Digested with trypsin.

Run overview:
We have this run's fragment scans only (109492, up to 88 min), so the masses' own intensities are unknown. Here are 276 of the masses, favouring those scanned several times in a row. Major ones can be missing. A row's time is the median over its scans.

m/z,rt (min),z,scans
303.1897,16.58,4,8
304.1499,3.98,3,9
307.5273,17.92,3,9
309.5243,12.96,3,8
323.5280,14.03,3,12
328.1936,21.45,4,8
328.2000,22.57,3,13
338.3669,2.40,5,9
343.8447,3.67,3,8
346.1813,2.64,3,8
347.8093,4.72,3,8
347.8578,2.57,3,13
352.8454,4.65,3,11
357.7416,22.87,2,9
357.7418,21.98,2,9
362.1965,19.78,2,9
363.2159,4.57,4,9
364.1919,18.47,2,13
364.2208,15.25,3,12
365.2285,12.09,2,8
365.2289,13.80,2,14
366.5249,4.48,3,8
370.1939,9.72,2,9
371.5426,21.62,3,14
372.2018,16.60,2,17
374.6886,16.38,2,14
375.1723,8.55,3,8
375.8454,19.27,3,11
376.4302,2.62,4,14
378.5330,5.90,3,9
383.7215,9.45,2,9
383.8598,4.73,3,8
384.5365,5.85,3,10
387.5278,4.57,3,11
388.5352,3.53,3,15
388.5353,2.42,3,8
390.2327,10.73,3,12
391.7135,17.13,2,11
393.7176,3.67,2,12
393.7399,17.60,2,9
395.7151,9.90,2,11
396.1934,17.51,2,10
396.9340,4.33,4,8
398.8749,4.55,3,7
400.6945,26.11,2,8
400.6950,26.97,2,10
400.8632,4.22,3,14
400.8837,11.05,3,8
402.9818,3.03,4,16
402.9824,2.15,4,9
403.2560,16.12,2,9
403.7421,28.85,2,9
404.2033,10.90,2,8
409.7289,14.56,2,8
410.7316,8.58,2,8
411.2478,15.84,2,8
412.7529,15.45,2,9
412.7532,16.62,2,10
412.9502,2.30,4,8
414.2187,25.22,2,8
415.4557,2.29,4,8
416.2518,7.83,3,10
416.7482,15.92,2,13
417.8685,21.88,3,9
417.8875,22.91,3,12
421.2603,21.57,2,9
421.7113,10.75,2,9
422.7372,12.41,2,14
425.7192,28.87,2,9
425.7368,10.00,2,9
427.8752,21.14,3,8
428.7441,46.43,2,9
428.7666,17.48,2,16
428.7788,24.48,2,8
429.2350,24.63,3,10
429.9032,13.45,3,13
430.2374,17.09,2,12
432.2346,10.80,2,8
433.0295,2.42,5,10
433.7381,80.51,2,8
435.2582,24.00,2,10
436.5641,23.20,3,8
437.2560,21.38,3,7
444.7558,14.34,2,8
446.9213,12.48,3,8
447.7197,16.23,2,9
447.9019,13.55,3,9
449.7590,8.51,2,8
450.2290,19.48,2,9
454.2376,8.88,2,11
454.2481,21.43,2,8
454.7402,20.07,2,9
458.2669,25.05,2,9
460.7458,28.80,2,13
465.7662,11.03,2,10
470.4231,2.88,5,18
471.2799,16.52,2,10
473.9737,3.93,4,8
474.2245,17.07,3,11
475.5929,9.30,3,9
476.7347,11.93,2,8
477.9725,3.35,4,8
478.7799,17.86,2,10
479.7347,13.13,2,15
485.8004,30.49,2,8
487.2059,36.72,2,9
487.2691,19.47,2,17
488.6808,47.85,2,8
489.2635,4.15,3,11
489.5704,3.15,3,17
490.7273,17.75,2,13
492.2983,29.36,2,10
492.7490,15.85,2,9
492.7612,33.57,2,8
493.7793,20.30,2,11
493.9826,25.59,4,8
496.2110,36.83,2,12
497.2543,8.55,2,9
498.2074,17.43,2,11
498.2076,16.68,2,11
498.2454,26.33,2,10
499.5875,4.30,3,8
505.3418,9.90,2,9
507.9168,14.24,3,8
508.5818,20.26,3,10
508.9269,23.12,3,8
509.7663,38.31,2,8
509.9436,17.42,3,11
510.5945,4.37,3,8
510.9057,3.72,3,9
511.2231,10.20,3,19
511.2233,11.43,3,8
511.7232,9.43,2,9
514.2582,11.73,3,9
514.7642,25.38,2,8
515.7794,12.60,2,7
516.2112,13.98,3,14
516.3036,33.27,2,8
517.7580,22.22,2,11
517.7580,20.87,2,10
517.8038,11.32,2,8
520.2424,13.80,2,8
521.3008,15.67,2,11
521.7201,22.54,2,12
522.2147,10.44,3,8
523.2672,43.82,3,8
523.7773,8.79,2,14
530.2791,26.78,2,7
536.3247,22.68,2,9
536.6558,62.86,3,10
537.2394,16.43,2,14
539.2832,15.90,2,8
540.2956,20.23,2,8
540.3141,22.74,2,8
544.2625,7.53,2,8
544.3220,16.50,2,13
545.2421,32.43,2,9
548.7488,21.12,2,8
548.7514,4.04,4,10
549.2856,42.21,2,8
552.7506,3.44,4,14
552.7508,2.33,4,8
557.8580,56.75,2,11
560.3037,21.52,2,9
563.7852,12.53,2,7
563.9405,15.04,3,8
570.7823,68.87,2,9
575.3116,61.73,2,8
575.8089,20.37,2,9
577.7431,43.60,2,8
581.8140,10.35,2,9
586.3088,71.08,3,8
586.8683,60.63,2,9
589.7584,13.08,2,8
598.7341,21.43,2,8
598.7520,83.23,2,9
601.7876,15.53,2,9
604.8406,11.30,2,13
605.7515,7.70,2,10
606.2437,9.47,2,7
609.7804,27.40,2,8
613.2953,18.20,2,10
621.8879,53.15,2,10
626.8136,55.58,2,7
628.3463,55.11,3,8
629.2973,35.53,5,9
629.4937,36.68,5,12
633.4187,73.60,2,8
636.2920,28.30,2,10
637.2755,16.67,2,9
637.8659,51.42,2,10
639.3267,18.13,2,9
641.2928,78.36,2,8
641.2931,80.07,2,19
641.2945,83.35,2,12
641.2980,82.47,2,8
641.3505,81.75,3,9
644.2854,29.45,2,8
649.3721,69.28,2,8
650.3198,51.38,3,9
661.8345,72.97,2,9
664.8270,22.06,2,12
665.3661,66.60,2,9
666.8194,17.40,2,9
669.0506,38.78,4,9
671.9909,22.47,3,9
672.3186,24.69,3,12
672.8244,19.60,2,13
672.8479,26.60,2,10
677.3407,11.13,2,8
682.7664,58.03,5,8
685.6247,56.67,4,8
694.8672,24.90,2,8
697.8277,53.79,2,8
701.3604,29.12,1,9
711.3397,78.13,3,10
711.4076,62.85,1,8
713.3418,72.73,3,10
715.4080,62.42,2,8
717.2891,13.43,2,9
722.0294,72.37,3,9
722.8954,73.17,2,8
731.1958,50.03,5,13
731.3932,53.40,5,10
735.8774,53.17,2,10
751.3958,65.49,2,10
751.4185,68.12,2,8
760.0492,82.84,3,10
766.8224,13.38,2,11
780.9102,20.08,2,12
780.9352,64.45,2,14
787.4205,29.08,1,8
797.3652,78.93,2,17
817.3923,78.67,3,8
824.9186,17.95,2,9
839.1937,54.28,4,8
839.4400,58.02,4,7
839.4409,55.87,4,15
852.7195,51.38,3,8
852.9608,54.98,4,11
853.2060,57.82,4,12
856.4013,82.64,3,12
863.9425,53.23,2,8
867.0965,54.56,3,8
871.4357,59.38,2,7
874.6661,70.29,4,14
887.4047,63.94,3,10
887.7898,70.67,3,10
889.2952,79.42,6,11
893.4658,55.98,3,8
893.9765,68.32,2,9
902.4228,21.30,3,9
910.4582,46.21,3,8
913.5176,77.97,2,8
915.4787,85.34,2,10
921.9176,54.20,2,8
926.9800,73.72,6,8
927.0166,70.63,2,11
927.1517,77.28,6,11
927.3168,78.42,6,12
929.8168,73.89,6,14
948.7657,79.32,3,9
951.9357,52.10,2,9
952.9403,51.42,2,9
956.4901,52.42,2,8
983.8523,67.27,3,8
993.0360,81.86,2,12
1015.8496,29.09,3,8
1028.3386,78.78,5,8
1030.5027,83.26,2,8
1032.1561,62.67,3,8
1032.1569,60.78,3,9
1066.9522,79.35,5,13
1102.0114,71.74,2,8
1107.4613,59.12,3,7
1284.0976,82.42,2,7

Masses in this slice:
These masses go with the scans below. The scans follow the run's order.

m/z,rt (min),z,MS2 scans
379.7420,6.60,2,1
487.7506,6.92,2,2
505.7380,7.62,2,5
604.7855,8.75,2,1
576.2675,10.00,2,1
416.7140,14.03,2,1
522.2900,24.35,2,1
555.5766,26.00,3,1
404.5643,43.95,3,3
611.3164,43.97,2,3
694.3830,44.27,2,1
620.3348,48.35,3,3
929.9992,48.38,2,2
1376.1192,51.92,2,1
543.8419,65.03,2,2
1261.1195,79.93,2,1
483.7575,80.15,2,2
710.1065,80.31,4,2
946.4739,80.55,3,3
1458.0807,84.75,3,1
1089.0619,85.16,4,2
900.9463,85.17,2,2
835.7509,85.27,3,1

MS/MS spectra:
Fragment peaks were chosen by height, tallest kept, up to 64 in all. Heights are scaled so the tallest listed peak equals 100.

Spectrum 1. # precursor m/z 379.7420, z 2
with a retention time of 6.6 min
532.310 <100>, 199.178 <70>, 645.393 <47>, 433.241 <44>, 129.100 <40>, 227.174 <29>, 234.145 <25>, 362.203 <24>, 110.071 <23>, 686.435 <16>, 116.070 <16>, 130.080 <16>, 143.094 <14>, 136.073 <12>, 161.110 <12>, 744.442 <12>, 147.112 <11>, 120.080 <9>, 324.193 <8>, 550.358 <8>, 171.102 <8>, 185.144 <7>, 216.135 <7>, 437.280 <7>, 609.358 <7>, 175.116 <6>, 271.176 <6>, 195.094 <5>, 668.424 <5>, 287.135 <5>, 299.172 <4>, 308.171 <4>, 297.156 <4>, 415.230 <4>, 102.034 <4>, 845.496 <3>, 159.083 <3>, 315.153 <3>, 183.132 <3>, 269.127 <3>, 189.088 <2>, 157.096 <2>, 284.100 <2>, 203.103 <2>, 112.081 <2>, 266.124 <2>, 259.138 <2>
Marked peaks: 147.112 -> y1 +K, 234.145 -> y2 +S, 362.203 -> y4 +GA, 433.241 -> y5 +A, 532.310 -> y6 +V, 645.393 -> y7 +L, 227.174 -> b2 +IL, 216.135 -> y2-H2O, 415.230 -> y5-H2O, 199.178 -> a2, 287.135 -> int(AGAS), 299.172 -> int(VAGA)
Likeliest peptide: ILVAGASK, probability 95%

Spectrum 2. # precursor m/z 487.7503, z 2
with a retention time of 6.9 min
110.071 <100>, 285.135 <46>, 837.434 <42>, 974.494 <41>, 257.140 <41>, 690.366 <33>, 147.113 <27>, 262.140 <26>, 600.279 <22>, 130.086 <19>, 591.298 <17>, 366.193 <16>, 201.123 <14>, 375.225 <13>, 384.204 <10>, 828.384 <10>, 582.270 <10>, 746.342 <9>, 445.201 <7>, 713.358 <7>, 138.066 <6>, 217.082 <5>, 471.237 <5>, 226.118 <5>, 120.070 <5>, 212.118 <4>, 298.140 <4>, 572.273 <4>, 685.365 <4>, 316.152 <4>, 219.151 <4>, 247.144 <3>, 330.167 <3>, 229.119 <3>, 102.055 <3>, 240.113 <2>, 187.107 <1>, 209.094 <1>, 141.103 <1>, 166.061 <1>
Marked peaks: 147.113 -> y1 +K, 262.140 -> y2 +D, 375.225 -> y3 +L, 591.298 -> y5 +SE, 690.366 -> y6 +V, 837.434 -> y7 +F, 285.135 -> b2 +HF, 384.204 -> b3 +V, 471.237 -> b4 +S, 600.279 -> b5 +E, 713.358 -> b6 +L, 828.384 -> b7 +D, 130.086 -> y1-NH3, 366.193 -> b3-H2O, 582.270 -> b5-H2O, 257.140 -> a2, 685.365 -> a6, 974.494 -> precursor, 187.107 -> int(VS), 201.123 -> int(LD-CO), 217.082 -> int(SE), 219.151 -> int(FV-CO), 229.119 -> int(LD), 247.144 -> int(FV), 298.140 -> int(VSE-H2O), 316.152 -> int(VSE), 330.167 -> int(SEL), 102.055 -> imm. E, 110.071 -> imm. H
Likeliest peptide: HFVSELDK, probability 99%

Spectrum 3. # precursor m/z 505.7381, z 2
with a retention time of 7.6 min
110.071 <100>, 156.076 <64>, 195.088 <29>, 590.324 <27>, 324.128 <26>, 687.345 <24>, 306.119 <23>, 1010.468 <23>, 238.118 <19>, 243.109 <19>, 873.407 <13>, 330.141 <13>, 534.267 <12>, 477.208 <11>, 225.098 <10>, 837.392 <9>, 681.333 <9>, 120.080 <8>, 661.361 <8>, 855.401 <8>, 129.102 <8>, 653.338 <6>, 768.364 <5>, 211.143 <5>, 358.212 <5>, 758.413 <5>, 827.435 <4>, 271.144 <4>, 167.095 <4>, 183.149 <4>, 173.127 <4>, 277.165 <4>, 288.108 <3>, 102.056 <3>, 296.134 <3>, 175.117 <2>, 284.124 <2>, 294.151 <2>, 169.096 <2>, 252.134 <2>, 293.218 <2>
Marked peaks: 156.076 -> y1 +H, 243.109 -> y2 +S, 330.141 -> y3 +S, 477.208 -> y4 +F, 687.345 -> y6 +PL, 873.407 -> y8 +GE, 195.088 -> b2 +HG, 324.128 -> b3 +E, 534.267 -> b5 +PL, 681.333 -> b6 +F, 768.364 -> b7 +S, 855.401 -> b8 +S, 225.098 -> y2-H2O, 306.119 -> b3-H2O, 837.392 -> b8-H2O, 167.095 -> a2, 296.134 -> a3, 653.338 -> a6, 1010.468 -> precursor, 183.149 -> int(PL-CO), 211.143 -> int(PL), 284.124 -> int(GEP), 358.212 -> int(PLF), 102.056 -> imm. E, 110.071 -> imm. H, 120.080 -> imm. F
Likeliest peptide: HGEPLFSSH, probability 99%

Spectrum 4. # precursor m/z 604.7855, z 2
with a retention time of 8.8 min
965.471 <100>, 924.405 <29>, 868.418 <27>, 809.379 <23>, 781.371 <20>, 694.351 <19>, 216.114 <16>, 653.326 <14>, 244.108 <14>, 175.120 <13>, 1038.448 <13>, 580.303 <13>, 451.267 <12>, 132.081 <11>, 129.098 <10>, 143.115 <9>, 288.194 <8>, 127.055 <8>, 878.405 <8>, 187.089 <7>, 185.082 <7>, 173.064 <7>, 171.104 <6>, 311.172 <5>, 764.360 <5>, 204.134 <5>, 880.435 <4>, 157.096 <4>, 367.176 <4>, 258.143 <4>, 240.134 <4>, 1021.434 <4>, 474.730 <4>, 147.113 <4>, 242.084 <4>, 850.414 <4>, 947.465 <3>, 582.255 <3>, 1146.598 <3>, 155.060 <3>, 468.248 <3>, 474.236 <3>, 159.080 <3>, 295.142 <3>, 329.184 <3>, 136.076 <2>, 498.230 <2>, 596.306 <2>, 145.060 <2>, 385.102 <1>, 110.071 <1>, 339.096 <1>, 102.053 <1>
Marked peaks: 147.113 -> y1 +K, 204.134 -> y2 +G, 468.248 -> y4 +TY, 596.306 -> y5 +Q, 653.326 -> y6 +G, 868.418 -> y8 +SQ, 965.471 -> y9 +P, 244.108 -> b2 +GW, 764.360 -> y7-NH3, 850.414 -> y8-H2O, 947.465 -> y9-H2O, 474.236 -> y9-H2O^2, 474.730 -> y9-NH3^2, 216.114 -> a2, 498.230 -> int(PSQGQ), 136.076 -> imm. Y
Likeliest peptide: GWPSQGQTYGK, probability 99%

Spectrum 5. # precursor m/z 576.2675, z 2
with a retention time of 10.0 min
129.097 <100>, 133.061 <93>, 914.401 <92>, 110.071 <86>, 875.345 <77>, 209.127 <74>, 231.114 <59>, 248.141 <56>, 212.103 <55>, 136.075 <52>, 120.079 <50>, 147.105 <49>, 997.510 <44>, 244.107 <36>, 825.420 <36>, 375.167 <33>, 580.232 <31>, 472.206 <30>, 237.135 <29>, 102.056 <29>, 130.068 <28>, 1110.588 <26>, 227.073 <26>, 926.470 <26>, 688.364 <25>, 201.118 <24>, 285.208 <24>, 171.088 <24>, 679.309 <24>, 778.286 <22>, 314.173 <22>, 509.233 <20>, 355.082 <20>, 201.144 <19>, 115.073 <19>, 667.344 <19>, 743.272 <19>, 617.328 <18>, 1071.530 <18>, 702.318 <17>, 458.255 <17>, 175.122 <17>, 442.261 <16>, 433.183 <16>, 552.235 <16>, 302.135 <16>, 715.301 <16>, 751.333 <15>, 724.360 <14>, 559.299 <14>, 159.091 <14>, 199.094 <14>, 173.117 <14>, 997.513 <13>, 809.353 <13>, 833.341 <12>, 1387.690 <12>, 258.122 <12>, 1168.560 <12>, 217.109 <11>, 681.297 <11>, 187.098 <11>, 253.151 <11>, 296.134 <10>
Marked peaks: 175.122 -> y1 +R, 458.255 -> y3 +WP, 702.318 -> y5 +ED, 914.401 -> y7 +PD, 237.135 -> b2 +HV, 102.056 -> imm. E, 110.071 -> imm. H, 159.091 -> imm. W
Likeliest peptide: HVPDEDWPR via the M+1 peak, probability 45%

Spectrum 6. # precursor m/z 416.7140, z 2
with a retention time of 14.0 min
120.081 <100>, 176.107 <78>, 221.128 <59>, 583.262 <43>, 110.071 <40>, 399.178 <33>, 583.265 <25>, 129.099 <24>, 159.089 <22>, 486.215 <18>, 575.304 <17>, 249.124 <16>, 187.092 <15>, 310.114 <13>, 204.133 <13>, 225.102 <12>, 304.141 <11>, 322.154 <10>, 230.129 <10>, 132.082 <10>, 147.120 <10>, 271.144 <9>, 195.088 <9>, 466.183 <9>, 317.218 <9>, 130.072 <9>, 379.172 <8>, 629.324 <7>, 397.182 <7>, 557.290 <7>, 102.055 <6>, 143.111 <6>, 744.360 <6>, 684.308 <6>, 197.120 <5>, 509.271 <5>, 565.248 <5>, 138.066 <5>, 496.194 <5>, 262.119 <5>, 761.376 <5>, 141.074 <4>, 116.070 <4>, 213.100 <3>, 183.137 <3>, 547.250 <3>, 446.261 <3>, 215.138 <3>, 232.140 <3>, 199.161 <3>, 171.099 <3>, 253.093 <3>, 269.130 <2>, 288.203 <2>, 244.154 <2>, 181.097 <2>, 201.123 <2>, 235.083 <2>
Marked peaks: 204.133 -> y2 +GK, 317.218 -> y3 +L, 446.261 -> y4 +E, 575.304 -> y5 +E, 761.376 -> y6 +W, 557.290 -> y5-H2O, 744.360 -> y6-NH3, 230.129 -> a2, 102.055 -> imm. E, 159.089 -> imm. W
Likeliest peptide: AWEELGK, probability 90%

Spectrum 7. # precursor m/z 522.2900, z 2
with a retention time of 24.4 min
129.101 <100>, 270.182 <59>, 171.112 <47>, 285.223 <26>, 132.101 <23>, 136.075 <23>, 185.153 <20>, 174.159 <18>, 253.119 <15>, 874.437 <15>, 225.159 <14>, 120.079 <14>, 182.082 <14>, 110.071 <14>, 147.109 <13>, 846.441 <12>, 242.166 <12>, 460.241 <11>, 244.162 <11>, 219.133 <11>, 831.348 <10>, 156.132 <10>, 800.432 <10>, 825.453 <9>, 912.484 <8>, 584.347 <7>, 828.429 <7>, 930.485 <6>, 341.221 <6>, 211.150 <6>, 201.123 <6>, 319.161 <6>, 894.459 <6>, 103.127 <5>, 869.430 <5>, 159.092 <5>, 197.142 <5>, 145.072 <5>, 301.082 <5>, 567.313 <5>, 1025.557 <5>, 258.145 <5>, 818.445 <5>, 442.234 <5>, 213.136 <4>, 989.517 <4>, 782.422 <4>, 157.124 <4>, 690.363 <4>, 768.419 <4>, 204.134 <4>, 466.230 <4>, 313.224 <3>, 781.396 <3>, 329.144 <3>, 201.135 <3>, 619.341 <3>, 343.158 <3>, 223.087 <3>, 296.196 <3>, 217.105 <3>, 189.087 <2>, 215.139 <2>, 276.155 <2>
Marked peaks: 132.101 -> y1 +L, 219.133 -> y2 +S, 276.155 -> y3 +G, 460.241 -> y5 +PS, 930.485 -> y9, 584.347 -> b5, 768.419 -> b7 +PS, 825.453 -> b8 +G, 912.484 -> b9 +S, 201.123 -> y2-H2O, 258.145 -> y3-H2O, 442.234 -> y5-H2O, 225.159 -> b2-NH3, 567.313 -> b5-NH3, 894.459 -> b9-H2O
Likeliest peptide: IKLDNPSGSL, probability 99%

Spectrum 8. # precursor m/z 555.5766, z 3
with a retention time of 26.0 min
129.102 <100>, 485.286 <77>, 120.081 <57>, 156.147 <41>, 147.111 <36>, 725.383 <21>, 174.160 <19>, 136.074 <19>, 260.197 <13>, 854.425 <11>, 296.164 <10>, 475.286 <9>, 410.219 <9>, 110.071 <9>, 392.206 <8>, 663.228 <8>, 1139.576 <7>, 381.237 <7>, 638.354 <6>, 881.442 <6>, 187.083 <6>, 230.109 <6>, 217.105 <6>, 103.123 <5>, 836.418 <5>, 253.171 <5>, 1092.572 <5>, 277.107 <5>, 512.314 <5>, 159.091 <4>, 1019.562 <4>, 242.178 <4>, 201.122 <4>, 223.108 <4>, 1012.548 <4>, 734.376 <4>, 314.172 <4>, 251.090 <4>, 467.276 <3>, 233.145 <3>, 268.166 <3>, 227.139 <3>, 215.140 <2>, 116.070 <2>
Marked peaks: 147.111 -> y1 +K, 475.286 -> y4 +TQV, 638.354 -> y5 +Y, 725.383 -> y6 +S, 854.425 -> y7 +E, 663.228 -> b6, 129.102 -> y1-H2O, 836.418 -> y7-H2O, 120.081 -> imm. F, 136.074 -> imm. Y
Likeliest peptide: EM(ox)GEEAFESYTQVK via the M+1 peak, probability 90%

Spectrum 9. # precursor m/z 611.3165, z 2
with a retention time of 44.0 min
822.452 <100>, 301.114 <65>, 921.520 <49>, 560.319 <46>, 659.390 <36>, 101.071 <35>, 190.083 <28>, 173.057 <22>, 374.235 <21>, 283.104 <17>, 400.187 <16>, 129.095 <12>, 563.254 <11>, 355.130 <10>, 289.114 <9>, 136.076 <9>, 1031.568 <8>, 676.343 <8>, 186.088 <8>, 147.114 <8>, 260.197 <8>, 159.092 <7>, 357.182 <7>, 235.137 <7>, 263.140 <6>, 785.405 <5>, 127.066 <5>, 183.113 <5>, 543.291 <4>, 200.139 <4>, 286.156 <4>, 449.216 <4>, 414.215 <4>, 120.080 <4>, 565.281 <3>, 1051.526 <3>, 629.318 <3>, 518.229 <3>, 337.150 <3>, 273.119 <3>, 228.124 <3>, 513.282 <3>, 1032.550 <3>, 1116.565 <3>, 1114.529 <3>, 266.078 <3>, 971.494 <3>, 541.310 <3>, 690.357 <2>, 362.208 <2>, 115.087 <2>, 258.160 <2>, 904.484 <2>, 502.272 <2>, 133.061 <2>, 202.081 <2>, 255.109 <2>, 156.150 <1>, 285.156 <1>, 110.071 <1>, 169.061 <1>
Marked peaks: 147.114 -> y1 +K, 260.197 -> y2 +L, 374.235 -> y3 +N, 560.319 -> y4 +W, 659.390 -> y5 +V, 822.452 -> y6 +Y, 921.520 -> y7 +V, 173.057 -> b2 +DG, 301.114 -> b3 +Q, 400.187 -> b4 +V, 563.254 -> b5 +Y, 543.291 -> y4-NH3, 904.484 -> y7-NH3, 1032.550 -> y8-NH3, 283.104 -> b3-H2O, 273.119 -> a3, 186.088 -> int(GQ), 258.160 -> int(VW-CO), 263.140 -> int(VY), 285.156 -> int(GQV), 286.156 -> int(VW), 362.208 -> int(VYV), 414.215 -> int(WNL), 449.216 -> int(YVW), 513.282 -> int(VWNL), 101.071 -> imm. Q, 136.076 -> imm. Y, 159.092 -> imm. W
Likeliest peptide: DGQVYVWNLK, probability 99%

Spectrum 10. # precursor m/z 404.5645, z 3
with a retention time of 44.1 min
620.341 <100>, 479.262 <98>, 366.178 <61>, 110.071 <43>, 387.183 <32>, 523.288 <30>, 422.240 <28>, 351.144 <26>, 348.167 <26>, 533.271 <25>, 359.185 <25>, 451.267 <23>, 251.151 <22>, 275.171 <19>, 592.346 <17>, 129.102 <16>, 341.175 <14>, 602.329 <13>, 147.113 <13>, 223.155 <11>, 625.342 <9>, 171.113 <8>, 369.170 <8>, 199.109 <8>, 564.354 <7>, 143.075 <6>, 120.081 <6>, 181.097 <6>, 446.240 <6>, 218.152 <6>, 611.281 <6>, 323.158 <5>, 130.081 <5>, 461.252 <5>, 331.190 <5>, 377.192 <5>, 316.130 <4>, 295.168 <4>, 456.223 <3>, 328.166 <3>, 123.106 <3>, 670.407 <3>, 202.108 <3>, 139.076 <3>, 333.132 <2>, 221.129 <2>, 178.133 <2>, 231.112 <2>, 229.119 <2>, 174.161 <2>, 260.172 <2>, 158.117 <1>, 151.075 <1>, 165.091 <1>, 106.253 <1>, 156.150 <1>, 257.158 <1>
Marked peaks: 147.113 -> y1 +K, 218.152 -> y2 +A, 275.171 -> y3 +G, 422.240 -> y4 +F, 523.288 -> y5 +T, 620.341 -> y6 +P, 251.151 -> b2 +HL, 366.178 -> b3 +D, 479.262 -> b4 +L, 592.346 -> b5 +L, 129.102 -> y1-H2O, 602.329 -> y6-H2O, 348.167 -> b3-H2O, 461.252 -> b4-H2O, 223.155 -> a2, 451.267 -> a4, 564.354 -> a5, 171.113 -> int(PT-CO), 181.097 -> int(PT-H2O), 199.109 -> int(PT), 229.119 -> int(LD), 110.071 -> imm. H, 120.081 -> imm. F
Likeliest peptide: HLDLLPTFGAK, probability 99%

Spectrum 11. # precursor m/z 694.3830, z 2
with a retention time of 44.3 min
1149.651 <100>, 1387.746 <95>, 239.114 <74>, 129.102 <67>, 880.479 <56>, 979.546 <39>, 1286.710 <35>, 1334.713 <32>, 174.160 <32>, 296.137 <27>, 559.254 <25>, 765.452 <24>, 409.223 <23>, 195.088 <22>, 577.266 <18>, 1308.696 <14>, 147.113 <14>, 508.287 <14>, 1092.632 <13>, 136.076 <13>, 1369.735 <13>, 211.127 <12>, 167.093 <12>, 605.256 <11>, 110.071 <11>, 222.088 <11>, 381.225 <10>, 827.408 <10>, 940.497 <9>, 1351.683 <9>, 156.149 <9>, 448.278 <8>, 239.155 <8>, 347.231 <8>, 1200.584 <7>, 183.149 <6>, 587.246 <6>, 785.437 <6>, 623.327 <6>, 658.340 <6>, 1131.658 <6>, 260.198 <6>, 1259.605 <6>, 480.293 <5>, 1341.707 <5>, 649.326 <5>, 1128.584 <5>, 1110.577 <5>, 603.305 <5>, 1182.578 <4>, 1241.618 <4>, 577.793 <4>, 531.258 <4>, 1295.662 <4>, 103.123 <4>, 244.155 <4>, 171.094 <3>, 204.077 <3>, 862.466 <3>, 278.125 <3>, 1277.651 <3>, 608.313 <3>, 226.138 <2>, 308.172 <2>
Marked peaks: 147.113 -> y1 +K, 260.198 -> y2 +L, 347.231 -> y3 +S, 448.278 -> y4 +T, 765.452 -> y7 +GFL, 880.479 -> y8 +N(deam), 979.546 -> y9 +V, 1092.632 -> y10 +L, 1149.651 -> y11 +G, 1286.710 -> y12 +H, 239.114 -> b2 +TH, 296.137 -> b3 +G, 409.223 -> b4 +L, 508.287 -> b5 +V, 827.408 -> b8 +N(deam)GF, 940.497 -> b9 +L, 1128.584 -> b11 +TS, 129.102 -> y1-H2O, 862.466 -> y8-H2O, 1131.658 -> y11-H2O, 278.125 -> b3-H2O, 1110.577 -> b11-H2O, 381.225 -> a4, 480.293 -> a5, 167.093 -> int(HG-CO), 195.088 -> int(HG), 308.172 -> int(HGL), 110.071 -> imm. H
Likeliest peptide: THGLVN(deam)GFLTSLK, probability 99%

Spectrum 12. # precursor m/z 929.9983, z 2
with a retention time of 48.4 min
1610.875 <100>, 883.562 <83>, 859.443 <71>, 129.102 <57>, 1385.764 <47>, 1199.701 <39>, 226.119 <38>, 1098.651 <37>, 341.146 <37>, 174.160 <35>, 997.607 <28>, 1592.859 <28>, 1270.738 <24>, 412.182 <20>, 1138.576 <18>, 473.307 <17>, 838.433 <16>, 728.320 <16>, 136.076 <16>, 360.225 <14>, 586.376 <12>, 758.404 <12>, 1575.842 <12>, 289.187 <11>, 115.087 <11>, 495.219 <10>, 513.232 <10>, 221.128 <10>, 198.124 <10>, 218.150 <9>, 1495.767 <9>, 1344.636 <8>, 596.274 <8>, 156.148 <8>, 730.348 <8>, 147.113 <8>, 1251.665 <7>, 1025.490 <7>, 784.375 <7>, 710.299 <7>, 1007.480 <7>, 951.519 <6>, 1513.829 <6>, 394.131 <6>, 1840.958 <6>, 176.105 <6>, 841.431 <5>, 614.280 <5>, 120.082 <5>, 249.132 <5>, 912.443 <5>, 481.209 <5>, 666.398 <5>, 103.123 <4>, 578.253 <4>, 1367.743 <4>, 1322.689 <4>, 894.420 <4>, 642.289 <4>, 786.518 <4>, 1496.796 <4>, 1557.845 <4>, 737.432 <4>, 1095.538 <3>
Marked peaks: 147.113 -> y1 +K, 218.150 -> y2 +A, 289.187 -> y3 +A, 360.225 -> y4 +A, 473.307 -> y5 +L, 883.562 -> y9, 997.607 -> y10 +N, 1098.651 -> y11 +T, 1199.701 -> y12 +T, 1270.738 -> y13 +A, 1385.764 -> y14 +D, 1513.829 -> y15 +Q, 1610.875 -> y16 +P, 129.102 -> y1-H2O, 1367.743 -> y14-H2O, 1496.796 -> y15-NH3, 1592.859 -> y16-H2O, 642.289 -> b6-H2O, 221.128 -> a2, 198.124 -> int(PQ-CO), 226.119 -> int(PQ), 341.146 -> int(PQD), 412.182 -> int(PQDA), 513.232 -> int(PQDAT), 614.280 -> int(PQDATT), 120.082 -> imm. F
Likeliest peptide: FTPQDATTNPSLILAAAK, probability 99%

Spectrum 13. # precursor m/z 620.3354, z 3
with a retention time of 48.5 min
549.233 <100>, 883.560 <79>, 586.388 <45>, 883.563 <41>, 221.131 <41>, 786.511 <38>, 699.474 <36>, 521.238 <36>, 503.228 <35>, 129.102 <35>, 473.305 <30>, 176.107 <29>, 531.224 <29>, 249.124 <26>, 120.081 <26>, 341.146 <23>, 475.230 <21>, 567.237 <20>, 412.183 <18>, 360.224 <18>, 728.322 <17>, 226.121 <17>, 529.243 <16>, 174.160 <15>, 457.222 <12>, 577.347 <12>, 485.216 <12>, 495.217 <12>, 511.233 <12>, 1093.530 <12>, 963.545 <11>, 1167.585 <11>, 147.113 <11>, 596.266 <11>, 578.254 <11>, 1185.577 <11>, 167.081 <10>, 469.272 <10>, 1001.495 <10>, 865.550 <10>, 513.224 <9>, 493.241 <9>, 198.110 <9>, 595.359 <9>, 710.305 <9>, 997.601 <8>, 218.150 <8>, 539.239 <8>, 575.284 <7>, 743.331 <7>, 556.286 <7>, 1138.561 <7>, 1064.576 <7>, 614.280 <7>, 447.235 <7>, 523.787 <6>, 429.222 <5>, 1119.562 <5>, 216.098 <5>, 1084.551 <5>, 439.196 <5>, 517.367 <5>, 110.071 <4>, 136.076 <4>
The same neutral mass as scan 12, at another charge and at about the same time. Shared peaks include scan 12's y1, y2, y4, y5, y9 and y10.
Marked peaks: 147.113 -> y1 +K, 218.150 -> y2 +A, 360.224 -> y4 +AA, 473.305 -> y5 +L, 586.388 -> y6 +I, 699.474 -> y7 +L, 786.511 -> y8 +S, 883.560 -> y9 +P, 997.601 -> y10 +N, 249.124 -> b2 +FT, 129.102 -> y1-H2O, 865.550 -> y9-H2O, 743.331 -> b7-H2O, 221.131 -> a2, 341.146 -> int(PQD), 412.183 -> int(PQDA), 614.280 -> int(PQDATT), 120.081 -> imm. F
Likeliest peptide: FTPQDATTNPSLILAAAK, probability 99%

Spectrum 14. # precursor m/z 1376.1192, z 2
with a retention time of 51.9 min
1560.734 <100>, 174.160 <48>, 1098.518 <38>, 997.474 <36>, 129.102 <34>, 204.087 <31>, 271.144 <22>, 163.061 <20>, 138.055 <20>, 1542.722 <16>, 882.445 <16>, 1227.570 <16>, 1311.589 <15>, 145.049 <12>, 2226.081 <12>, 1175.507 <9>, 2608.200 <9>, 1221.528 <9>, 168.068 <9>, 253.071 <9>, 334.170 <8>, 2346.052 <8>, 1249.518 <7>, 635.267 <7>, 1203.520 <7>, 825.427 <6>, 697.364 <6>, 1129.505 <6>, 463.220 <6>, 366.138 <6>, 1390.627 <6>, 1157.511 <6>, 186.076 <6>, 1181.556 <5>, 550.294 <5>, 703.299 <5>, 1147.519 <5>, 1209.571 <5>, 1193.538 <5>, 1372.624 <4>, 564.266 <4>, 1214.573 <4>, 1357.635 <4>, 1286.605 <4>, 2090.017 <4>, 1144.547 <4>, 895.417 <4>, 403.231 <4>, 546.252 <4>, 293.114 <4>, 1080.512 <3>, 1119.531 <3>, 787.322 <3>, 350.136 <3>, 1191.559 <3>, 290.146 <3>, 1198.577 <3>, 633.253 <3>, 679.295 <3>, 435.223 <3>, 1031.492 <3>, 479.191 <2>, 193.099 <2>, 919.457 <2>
Marked peaks: 290.146 -> y2 +DR, 403.231 -> y3 +L, 550.294 -> y4 +F, 697.364 -> y5 +F, 825.427 -> y7 +GA, 882.445 -> y8 +G, 997.474 -> y9 +N(deam), 1098.518 -> y10 +T, 1227.570 -> y11 +E, 1390.627 -> y12 +Y, 1560.734 -> y14 +LG, 1080.512 -> y10-H2O, 1372.624 -> y12-H2O, 1542.722 -> y14-H2O, 350.136 -> int(GYE), 463.220 -> int(LGYE)
Likeliest peptide: GNNDDNEYLRLGYETN(deam)GGAFFLDR, probability 90%

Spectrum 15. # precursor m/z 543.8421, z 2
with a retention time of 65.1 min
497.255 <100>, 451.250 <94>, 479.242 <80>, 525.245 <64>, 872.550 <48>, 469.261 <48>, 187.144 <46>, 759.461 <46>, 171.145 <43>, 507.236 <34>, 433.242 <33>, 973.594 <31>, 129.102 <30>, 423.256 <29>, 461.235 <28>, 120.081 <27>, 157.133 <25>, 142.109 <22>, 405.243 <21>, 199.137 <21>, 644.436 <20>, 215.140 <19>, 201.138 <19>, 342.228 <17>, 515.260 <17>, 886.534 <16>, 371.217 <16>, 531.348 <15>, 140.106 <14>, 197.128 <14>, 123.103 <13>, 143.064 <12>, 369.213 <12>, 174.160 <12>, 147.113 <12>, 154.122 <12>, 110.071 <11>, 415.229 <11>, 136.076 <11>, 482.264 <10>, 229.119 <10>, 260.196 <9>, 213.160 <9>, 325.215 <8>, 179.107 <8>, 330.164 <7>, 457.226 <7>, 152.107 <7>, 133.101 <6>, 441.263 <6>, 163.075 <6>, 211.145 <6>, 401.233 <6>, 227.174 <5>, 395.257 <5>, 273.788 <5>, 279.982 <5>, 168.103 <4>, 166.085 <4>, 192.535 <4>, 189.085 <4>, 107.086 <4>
Marked peaks: 147.113 -> y1 +K, 260.196 -> y2 +I, 531.348 -> y5 +ASL, 644.436 -> y6 +I, 759.461 -> y7 +D, 872.550 -> y8 +L, 973.594 -> y9 +T, 215.140 -> b2 +IT, 129.102 -> y1-H2O, 197.128 -> b2-H2O, 187.144 -> a2, 330.164 -> int(TLD)
Likeliest peptide: ITLDIASLIK, probability 98%

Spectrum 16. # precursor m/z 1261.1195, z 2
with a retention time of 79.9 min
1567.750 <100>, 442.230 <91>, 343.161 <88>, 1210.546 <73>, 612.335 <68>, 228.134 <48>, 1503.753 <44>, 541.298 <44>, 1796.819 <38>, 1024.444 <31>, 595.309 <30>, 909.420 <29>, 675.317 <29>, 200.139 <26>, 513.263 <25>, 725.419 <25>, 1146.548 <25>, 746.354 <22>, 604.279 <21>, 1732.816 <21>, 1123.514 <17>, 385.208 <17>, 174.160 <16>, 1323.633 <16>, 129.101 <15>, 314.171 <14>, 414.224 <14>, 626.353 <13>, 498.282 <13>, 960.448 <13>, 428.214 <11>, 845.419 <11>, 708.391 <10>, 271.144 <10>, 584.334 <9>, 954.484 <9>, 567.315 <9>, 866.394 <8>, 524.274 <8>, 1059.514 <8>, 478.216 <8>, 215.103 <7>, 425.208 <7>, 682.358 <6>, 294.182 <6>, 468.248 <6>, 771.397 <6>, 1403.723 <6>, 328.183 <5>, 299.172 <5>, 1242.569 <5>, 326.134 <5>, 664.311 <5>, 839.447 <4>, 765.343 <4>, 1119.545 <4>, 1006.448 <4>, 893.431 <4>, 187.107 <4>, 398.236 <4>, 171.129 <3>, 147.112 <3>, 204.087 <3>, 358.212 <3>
Marked peaks: 147.112 -> y1 +K, 294.182 -> y2 +F, 604.279 -> y4 +YM(ox), 675.317 -> y5 +A, 746.354 -> y6 +A, 909.420 -> y7 +Y, 1024.444 -> y8 +D, 1123.514 -> y9 +V, 1210.546 -> y10 +S, 1323.633 -> y11 +I, 1567.750 -> y13 +PF, 1796.819 -> y15 +ND, 228.134 -> b2 +NI, 343.161 -> b3 +D, 442.230 -> b4 +V, 541.298 -> b5 +V, 612.335 -> b6 +A, 725.419 -> b7 +I, 954.484 -> b9 +ND, 129.101 -> y1-H2O, 682.358 -> y6-CH4SO, 845.419 -> y7-CH4SO, 960.448 -> y8-CH4SO, 1059.514 -> y9-CH4SO, 1146.548 -> y10-CH4SO, 1503.753 -> y13-CH4SO, 1732.816 -> y15-CH4SO, 326.134 -> b3-NH3, 425.208 -> b4-NH3, 524.274 -> b5-NH3, 595.309 -> b6-NH3, 708.391 -> b7-NH3, 200.139 -> a2, 187.107 -> int(SV), 215.103 -> int(DV), 299.172 -> int(AIN), 314.171 -> int(DVV), 358.212 -> int(PFI), 385.208 -> int(DVVA)
Likeliest peptide: NIDVVAINDPFISVDYAAYM(ox)FK, probability 99%

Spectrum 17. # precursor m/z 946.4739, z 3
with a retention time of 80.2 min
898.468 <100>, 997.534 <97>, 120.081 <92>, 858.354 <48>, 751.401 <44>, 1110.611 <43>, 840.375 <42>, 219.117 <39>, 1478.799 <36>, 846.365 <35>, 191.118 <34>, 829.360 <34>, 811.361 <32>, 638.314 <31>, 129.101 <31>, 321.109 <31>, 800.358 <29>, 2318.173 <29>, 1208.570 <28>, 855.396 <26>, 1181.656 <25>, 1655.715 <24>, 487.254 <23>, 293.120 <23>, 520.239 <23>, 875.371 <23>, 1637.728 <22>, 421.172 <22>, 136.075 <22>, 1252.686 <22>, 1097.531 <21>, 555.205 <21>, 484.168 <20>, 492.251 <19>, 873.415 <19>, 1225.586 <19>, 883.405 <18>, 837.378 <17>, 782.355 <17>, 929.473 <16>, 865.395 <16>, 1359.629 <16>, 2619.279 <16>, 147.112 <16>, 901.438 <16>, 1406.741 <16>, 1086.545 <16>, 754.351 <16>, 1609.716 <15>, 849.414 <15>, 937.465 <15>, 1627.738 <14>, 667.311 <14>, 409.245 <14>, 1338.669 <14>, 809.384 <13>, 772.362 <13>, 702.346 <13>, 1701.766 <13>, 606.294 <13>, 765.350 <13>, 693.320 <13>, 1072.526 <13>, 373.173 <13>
Marked peaks: 147.112 -> y1 +K, 409.245 -> y3 +YV, 638.314 -> y5 +ND, 751.401 -> y6 +I, 898.468 -> y7 +F, 997.534 -> y8 +V, 1110.611 -> y9 +I, 1181.656 -> y10 +A, 1252.686 -> y11 +A, 1478.799 -> y13 +PE, 2318.173 -> y20, 2619.279 -> y23 +SDV, 219.117 -> b2 +FA, 421.172 -> b4 +SD, 520.239 -> b5 +V, 667.311 -> b6 +F, 754.351 -> b7 +S, 855.396 -> b8 +T, 1359.629 -> b12, 129.101 -> y1-H2O, 837.378 -> b8-H2O, 191.118 -> a2, 373.173 -> int(ASDV), 120.081 -> imm. F, 136.075 -> imm. Y
Likeliest peptide: FASDVFSTNFKDPEAAIVFINDYVK, probability 99%

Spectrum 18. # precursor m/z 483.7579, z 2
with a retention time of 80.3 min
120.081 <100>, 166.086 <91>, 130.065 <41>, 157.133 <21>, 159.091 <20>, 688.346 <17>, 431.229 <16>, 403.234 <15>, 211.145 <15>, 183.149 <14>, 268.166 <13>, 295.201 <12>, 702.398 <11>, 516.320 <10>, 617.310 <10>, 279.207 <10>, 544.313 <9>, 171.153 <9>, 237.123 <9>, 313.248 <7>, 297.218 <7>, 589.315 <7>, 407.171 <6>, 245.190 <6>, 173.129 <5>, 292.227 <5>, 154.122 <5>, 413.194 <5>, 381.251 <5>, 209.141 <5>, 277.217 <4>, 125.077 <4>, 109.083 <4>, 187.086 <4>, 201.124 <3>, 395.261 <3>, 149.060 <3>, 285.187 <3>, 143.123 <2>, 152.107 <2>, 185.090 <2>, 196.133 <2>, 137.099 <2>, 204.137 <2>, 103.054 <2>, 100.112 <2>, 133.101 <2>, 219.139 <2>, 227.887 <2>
Marked peaks: 166.086 -> y1 +F, 237.123 -> y2 +A, 211.145 -> b2 +IP, 381.251 -> b4 +IG, 544.313 -> b5 +Y, 183.149 -> a2, 516.320 -> a5, 268.166 -> int(PIG), 407.171 -> int(GYW), 431.229 -> int(PIGY), 617.310 -> int(PIGYW), 688.346 -> int(PIGYWA), 120.081 -> imm. F, 159.091 -> imm. W
Likeliest peptide: IPIGYWAF, probability 98%

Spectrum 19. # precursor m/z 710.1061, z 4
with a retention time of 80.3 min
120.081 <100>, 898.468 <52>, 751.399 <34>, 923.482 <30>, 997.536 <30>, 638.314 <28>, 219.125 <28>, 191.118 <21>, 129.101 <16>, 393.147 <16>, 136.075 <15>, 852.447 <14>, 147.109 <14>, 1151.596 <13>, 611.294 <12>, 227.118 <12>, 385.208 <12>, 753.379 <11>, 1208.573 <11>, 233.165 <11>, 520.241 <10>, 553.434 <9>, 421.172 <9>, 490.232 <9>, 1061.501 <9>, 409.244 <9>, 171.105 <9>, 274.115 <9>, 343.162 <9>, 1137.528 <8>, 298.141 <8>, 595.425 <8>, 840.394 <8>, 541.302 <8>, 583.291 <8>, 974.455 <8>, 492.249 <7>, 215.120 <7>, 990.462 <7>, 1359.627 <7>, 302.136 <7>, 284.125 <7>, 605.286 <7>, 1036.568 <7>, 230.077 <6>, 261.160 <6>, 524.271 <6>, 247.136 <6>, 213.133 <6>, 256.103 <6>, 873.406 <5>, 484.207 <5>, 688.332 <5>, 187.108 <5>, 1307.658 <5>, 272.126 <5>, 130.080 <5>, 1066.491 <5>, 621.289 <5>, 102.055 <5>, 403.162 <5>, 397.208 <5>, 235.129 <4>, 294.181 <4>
The same neutral mass as scan 17, at another charge and at about the same time. Recurring here: scan 17's b4, b5, b12, y3, y5, y6, y7 and y8.
Marked peaks: 409.244 -> y3 +YVK, 524.271 -> y4 +D, 638.314 -> y5 +N, 751.399 -> y6 +I, 898.468 -> y7 +F, 997.536 -> y8 +V, 421.172 -> b4, 520.241 -> b5 +V, 1359.627 -> b12, 129.101 -> y1-H2O, 621.289 -> y5-NH3, 852.447 -> y15-H2O^2, 403.162 -> b4-H2O, 191.118 -> a2, 492.249 -> a5, 230.077 -> int(ND), 233.165 -> int(FI-CO), 261.160 -> int(FI), 272.126 -> int(EAA), 284.125 -> int(SDV-H2O), 298.141 -> int(PEA), 302.136 -> int(SDV), 343.162 -> int(IND), 490.232 -> int(FIND), 102.055 -> imm. E, 120.081 -> imm. F, 136.075 -> imm. Y
Likeliest peptide: FASDVFSTNFKDPEAAIVFINDYVK, probability 90%
Probable co-eluting peptide: LGVDIAVDSTGVFK (2+, m/z 710.88): 294.181 -> y2, 385.208 -> b4, 753.379 -> y7, 923.482 -> y9, 1036.568 -> y10, 1151.596 -> y11

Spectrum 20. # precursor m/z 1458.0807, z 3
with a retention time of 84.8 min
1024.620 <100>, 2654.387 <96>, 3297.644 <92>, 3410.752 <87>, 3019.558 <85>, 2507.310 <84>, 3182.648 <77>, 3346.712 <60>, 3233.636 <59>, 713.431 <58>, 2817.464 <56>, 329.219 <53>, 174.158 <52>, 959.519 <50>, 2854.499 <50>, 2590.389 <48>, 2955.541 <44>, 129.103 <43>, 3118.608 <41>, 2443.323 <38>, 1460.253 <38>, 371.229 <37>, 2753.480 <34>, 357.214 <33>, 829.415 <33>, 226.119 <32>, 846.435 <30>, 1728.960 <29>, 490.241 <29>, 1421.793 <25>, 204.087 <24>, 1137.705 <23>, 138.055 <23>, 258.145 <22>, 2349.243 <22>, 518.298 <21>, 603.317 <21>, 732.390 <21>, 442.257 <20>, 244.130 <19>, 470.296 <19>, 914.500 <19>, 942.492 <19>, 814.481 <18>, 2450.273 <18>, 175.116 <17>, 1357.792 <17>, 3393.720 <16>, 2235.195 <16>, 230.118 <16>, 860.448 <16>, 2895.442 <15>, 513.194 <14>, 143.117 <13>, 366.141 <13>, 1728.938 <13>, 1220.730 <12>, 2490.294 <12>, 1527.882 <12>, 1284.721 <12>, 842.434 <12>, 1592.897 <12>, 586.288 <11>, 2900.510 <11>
Marked peaks: 175.116 -> y1 +R, 713.431 -> y7, 814.481 -> y8 +T, 1024.620 -> y10 +PL, 1137.705 -> y11 +L, 1284.721 -> y12 +M(ox), 1421.793 -> y13 +H, 1728.960 -> y16 +HGI, 2235.195 -> y20, 2349.243 -> y21 +N, 2450.273 -> y22 +T, 2507.310 -> y23 +G, 2654.387 -> y24 +F, 2817.464 -> y25 +Y, 3019.558 -> y27 +TT, 3182.648 -> y28 +Y, 3297.644 -> y29 +D, 3410.752 -> y30 +I, 244.130 -> b3 +VSG, 357.214 -> b4 +I, 470.296 -> b5 +L, 732.390 -> b7 +FD, 846.435 -> b8 +N, 959.519 -> b9 +I, 1220.730 -> y12-CH4SO, 1357.792 -> y13-CH4SO, 2443.323 -> y23-CH4SO, 2490.294 -> y23-NH3, 2590.389 -> y24-CH4SO, 2854.499 -> y26-CH4SO, 2900.510 -> y26-H2O, 2955.541 -> y27-CH4SO, 3118.608 -> y28-CH4SO, 3233.636 -> y29-CH4SO, 3346.712 -> y30-CH4SO, 3393.720 -> y30-NH3, 226.119 -> b3-H2O, 829.415 -> b8-NH3, 942.492 -> b9-NH3, 329.219 -> a4, 258.145 -> int(SGI), 371.229 -> int(SGIL)
Likeliest peptide: VSGILFDNIIDYTTYFGTNTEYIHGIHM(ox)LPLTPASGLIR via the M+3 peak, probability 98%

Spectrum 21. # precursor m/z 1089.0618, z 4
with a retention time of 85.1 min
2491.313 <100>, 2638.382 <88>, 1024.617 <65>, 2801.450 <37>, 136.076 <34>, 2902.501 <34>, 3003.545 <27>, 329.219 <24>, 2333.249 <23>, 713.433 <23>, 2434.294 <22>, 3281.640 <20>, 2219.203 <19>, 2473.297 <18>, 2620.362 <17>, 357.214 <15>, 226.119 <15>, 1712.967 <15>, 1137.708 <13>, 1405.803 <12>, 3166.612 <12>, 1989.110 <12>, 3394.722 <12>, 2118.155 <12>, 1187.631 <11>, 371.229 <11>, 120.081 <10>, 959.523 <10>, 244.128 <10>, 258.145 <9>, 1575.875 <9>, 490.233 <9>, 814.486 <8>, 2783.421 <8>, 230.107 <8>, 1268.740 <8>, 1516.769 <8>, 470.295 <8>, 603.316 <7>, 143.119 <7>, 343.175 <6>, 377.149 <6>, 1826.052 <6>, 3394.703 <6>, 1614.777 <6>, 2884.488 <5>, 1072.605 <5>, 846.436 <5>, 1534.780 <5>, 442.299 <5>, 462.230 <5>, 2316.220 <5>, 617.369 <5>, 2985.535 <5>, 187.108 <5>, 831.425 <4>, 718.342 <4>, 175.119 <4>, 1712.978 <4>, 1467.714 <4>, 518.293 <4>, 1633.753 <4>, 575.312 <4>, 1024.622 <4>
Marked peaks: 175.119 -> y1 +R, 713.433 -> y7, 814.486 -> y8 +T, 1024.617 -> y10 +PL, 1137.708 -> y11 +L, 1268.740 -> y12 +M, 1405.803 -> y13 +H, 1712.967 -> y16 +HGI, 1826.052 -> y17 +I, 1989.110 -> y18 +Y, 2118.155 -> y19 +E, 2219.203 -> y20 +T, 2333.249 -> y21 +N, 2434.294 -> y22 +T, 2491.313 -> y23 +G, 2638.382 -> y24 +F, 2801.450 -> y25 +Y, 2902.501 -> y26 +T, 3003.545 -> y27 +T, 3166.612 -> y28 +Y, 3281.640 -> y29 +D, 3394.722 -> y30 +I, 187.108 -> b2 +VS, 244.128 -> b3 +G, 357.214 -> b4 +I, 470.295 -> b5 +L, 617.369 -> b6 +F, 846.436 -> b8 +DN, 959.523 -> b9 +I, 1072.605 -> b10 +I, 1187.631 -> b11 +D, 2316.220 -> y21-NH3, 2473.297 -> y23-H2O, 2620.362 -> y24-H2O, 2783.421 -> y25-H2O, 2884.488 -> y26-H2O, 2985.535 -> y27-H2O, 226.119 -> b3-H2O, 1534.780 -> b14-H2O, 329.219 -> a4, 258.145 -> int(SGI), 371.229 -> int(SGIL), 377.149 -> int(FDN), 490.233 -> int(LFDN), 120.081 -> imm. F, 136.076 -> imm. Y
Likeliest peptide: VSGILFDNIIDYTTYFGTNTEYIHGIHMLPLTPASGLIR, probability 99%

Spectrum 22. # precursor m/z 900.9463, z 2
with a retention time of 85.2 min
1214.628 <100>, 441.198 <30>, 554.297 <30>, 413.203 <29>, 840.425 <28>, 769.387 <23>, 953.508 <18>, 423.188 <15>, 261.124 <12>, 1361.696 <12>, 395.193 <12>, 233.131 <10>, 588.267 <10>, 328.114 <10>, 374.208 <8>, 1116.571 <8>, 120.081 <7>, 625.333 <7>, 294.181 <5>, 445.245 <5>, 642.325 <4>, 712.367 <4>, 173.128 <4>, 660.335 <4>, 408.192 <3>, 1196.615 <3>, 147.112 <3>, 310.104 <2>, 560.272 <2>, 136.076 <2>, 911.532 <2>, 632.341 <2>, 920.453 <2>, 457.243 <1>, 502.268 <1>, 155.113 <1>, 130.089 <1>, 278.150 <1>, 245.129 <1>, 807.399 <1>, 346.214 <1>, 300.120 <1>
Marked peaks: 147.112 -> y1 +K, 294.181 -> y2 +F, 457.243 -> y3 +Y, 554.297 -> y4 +P, 625.333 -> y5 +A, 712.367 -> y6 +S, 769.387 -> y7 +G, 840.425 -> y8 +A, 953.508 -> y9 +L, 1116.571 -> y10 +Y, 328.114 -> b3 +(pyro)-QES, 441.198 -> b4 +L, 588.267 -> b5 +F, 310.104 -> b3-H2O, 423.188 -> b4-H2O, 300.120 -> a3, 413.203 -> a4, 560.272 -> a5, 233.131 -> int(PY-CO), 245.129 -> int(FP), 261.124 -> int(PY), 374.208 -> int(PYL), 408.192 -> int(FPY), 445.245 -> int(SLFP), 502.268 -> int(PYLAG), 120.081 -> imm. F, 136.076 -> imm. Y
Likeliest peptide: (pyro)-QESLFPYLAGSAPYFK, probability 99%

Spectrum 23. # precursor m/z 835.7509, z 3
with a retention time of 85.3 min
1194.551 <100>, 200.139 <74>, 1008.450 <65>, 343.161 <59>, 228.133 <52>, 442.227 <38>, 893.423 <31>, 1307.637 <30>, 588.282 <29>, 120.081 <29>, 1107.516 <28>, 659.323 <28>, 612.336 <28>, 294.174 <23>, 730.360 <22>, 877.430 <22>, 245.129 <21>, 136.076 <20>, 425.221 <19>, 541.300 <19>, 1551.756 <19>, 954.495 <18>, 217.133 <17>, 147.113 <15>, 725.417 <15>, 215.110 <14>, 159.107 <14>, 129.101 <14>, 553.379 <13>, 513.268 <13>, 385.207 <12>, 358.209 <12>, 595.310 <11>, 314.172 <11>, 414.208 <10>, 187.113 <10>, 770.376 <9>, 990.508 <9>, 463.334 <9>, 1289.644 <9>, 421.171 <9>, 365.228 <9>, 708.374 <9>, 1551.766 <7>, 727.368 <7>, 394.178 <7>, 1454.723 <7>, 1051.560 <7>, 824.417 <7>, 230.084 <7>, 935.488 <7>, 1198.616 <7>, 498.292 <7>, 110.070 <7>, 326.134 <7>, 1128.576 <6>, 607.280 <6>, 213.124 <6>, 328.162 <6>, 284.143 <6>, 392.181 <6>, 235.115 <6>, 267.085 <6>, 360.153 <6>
Relative to scan 16, the neutral mass is about 15.99 Da lighter. Recurring here: scan 16's b2, b3, b4, b5, b6, b7, b9 and y1. Moved by the same mass: scan 16's y4 to 588.282, y5 to 659.323, y6 to 730.360, y7 to 893.423, y8 to 1008.450.
Marked peaks: 147.113 -> y1 +K, 425.221 -> y3 +MF, 588.282 -> y4 +Y, 659.323 -> y5 +A, 730.360 -> y6 +A, 893.423 -> y7 +Y, 1008.450 -> y8 +D, 1107.516 -> y9 +V, 1194.551 -> y10 +S, 1307.637 -> y11 +I, 1551.756 -> y13 +PF, 228.133 -> b2 +NI, 343.161 -> b3 +D, 442.227 -> b4 +V, 541.300 -> b5 +V, 612.336 -> b6 +A, 725.417 -> b7 +I, 954.495 -> b9 +ND, 1198.616 -> b11 +PF, 129.101 -> y1-H2O, 326.134 -> b3-NH3, 595.310 -> b6-NH3, 200.139 -> a2, 217.133 -> int(PF-CO), 245.129 -> int(PF), 314.172 -> int(DVV), 360.153 -> int(DPF), 385.207 -> int(DVVA), 421.171 -> int(DYAA), 120.081 -> imm. F, 136.076 -> imm. Y
Likeliest peptide: NIDVVAINDPFISVDYAAYMFK, probability 99%

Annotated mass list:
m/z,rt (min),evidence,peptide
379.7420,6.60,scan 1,ILVAGASK
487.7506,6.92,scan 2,HFVSELDK
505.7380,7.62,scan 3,HGEPLFSSH
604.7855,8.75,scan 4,GWPSQGQTYGK
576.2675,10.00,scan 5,HVPDEDWPR via the M+1 peak (only a guess)
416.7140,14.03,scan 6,AWEELGK
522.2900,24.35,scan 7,IKLDNPSGSL
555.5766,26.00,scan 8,EM(ox)GEEAFESYTQVK via the M+1 peak
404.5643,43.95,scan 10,HLDLLPTFGAK
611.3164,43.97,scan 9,DGQVYVWNLK
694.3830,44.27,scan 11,THGLVN(deam)GFLTSLK
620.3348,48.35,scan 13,FTPQDATTNPSLILAAAK
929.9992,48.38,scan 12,FTPQDATTNPSLILAAAK
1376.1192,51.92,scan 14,GNNDDNEYLRLGYETN(deam)GGAFFLDR
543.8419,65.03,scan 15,ITLDIASLIK
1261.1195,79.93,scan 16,NIDVVAINDPFISVDYAAYM(ox)FK
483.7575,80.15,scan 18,IPIGYWAF
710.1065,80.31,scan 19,FASDVFSTNFKDPEAAIVFINDYVK
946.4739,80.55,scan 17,FASDVFSTNFKDPEAAIVFINDYVK
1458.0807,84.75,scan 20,VSGILFDNIIDYTTYFGTNTEYIHGIHM(ox)LPLTPASGLIR via the M+3 peak
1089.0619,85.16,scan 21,VSGILFDNIIDYTTYFGTNTEYIHGIHMLPLTPASGLIR
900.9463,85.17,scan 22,(pyro)-QESLFPYLAGSAPYFK
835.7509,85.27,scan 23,NIDVVAINDPFISVDYAAYMFK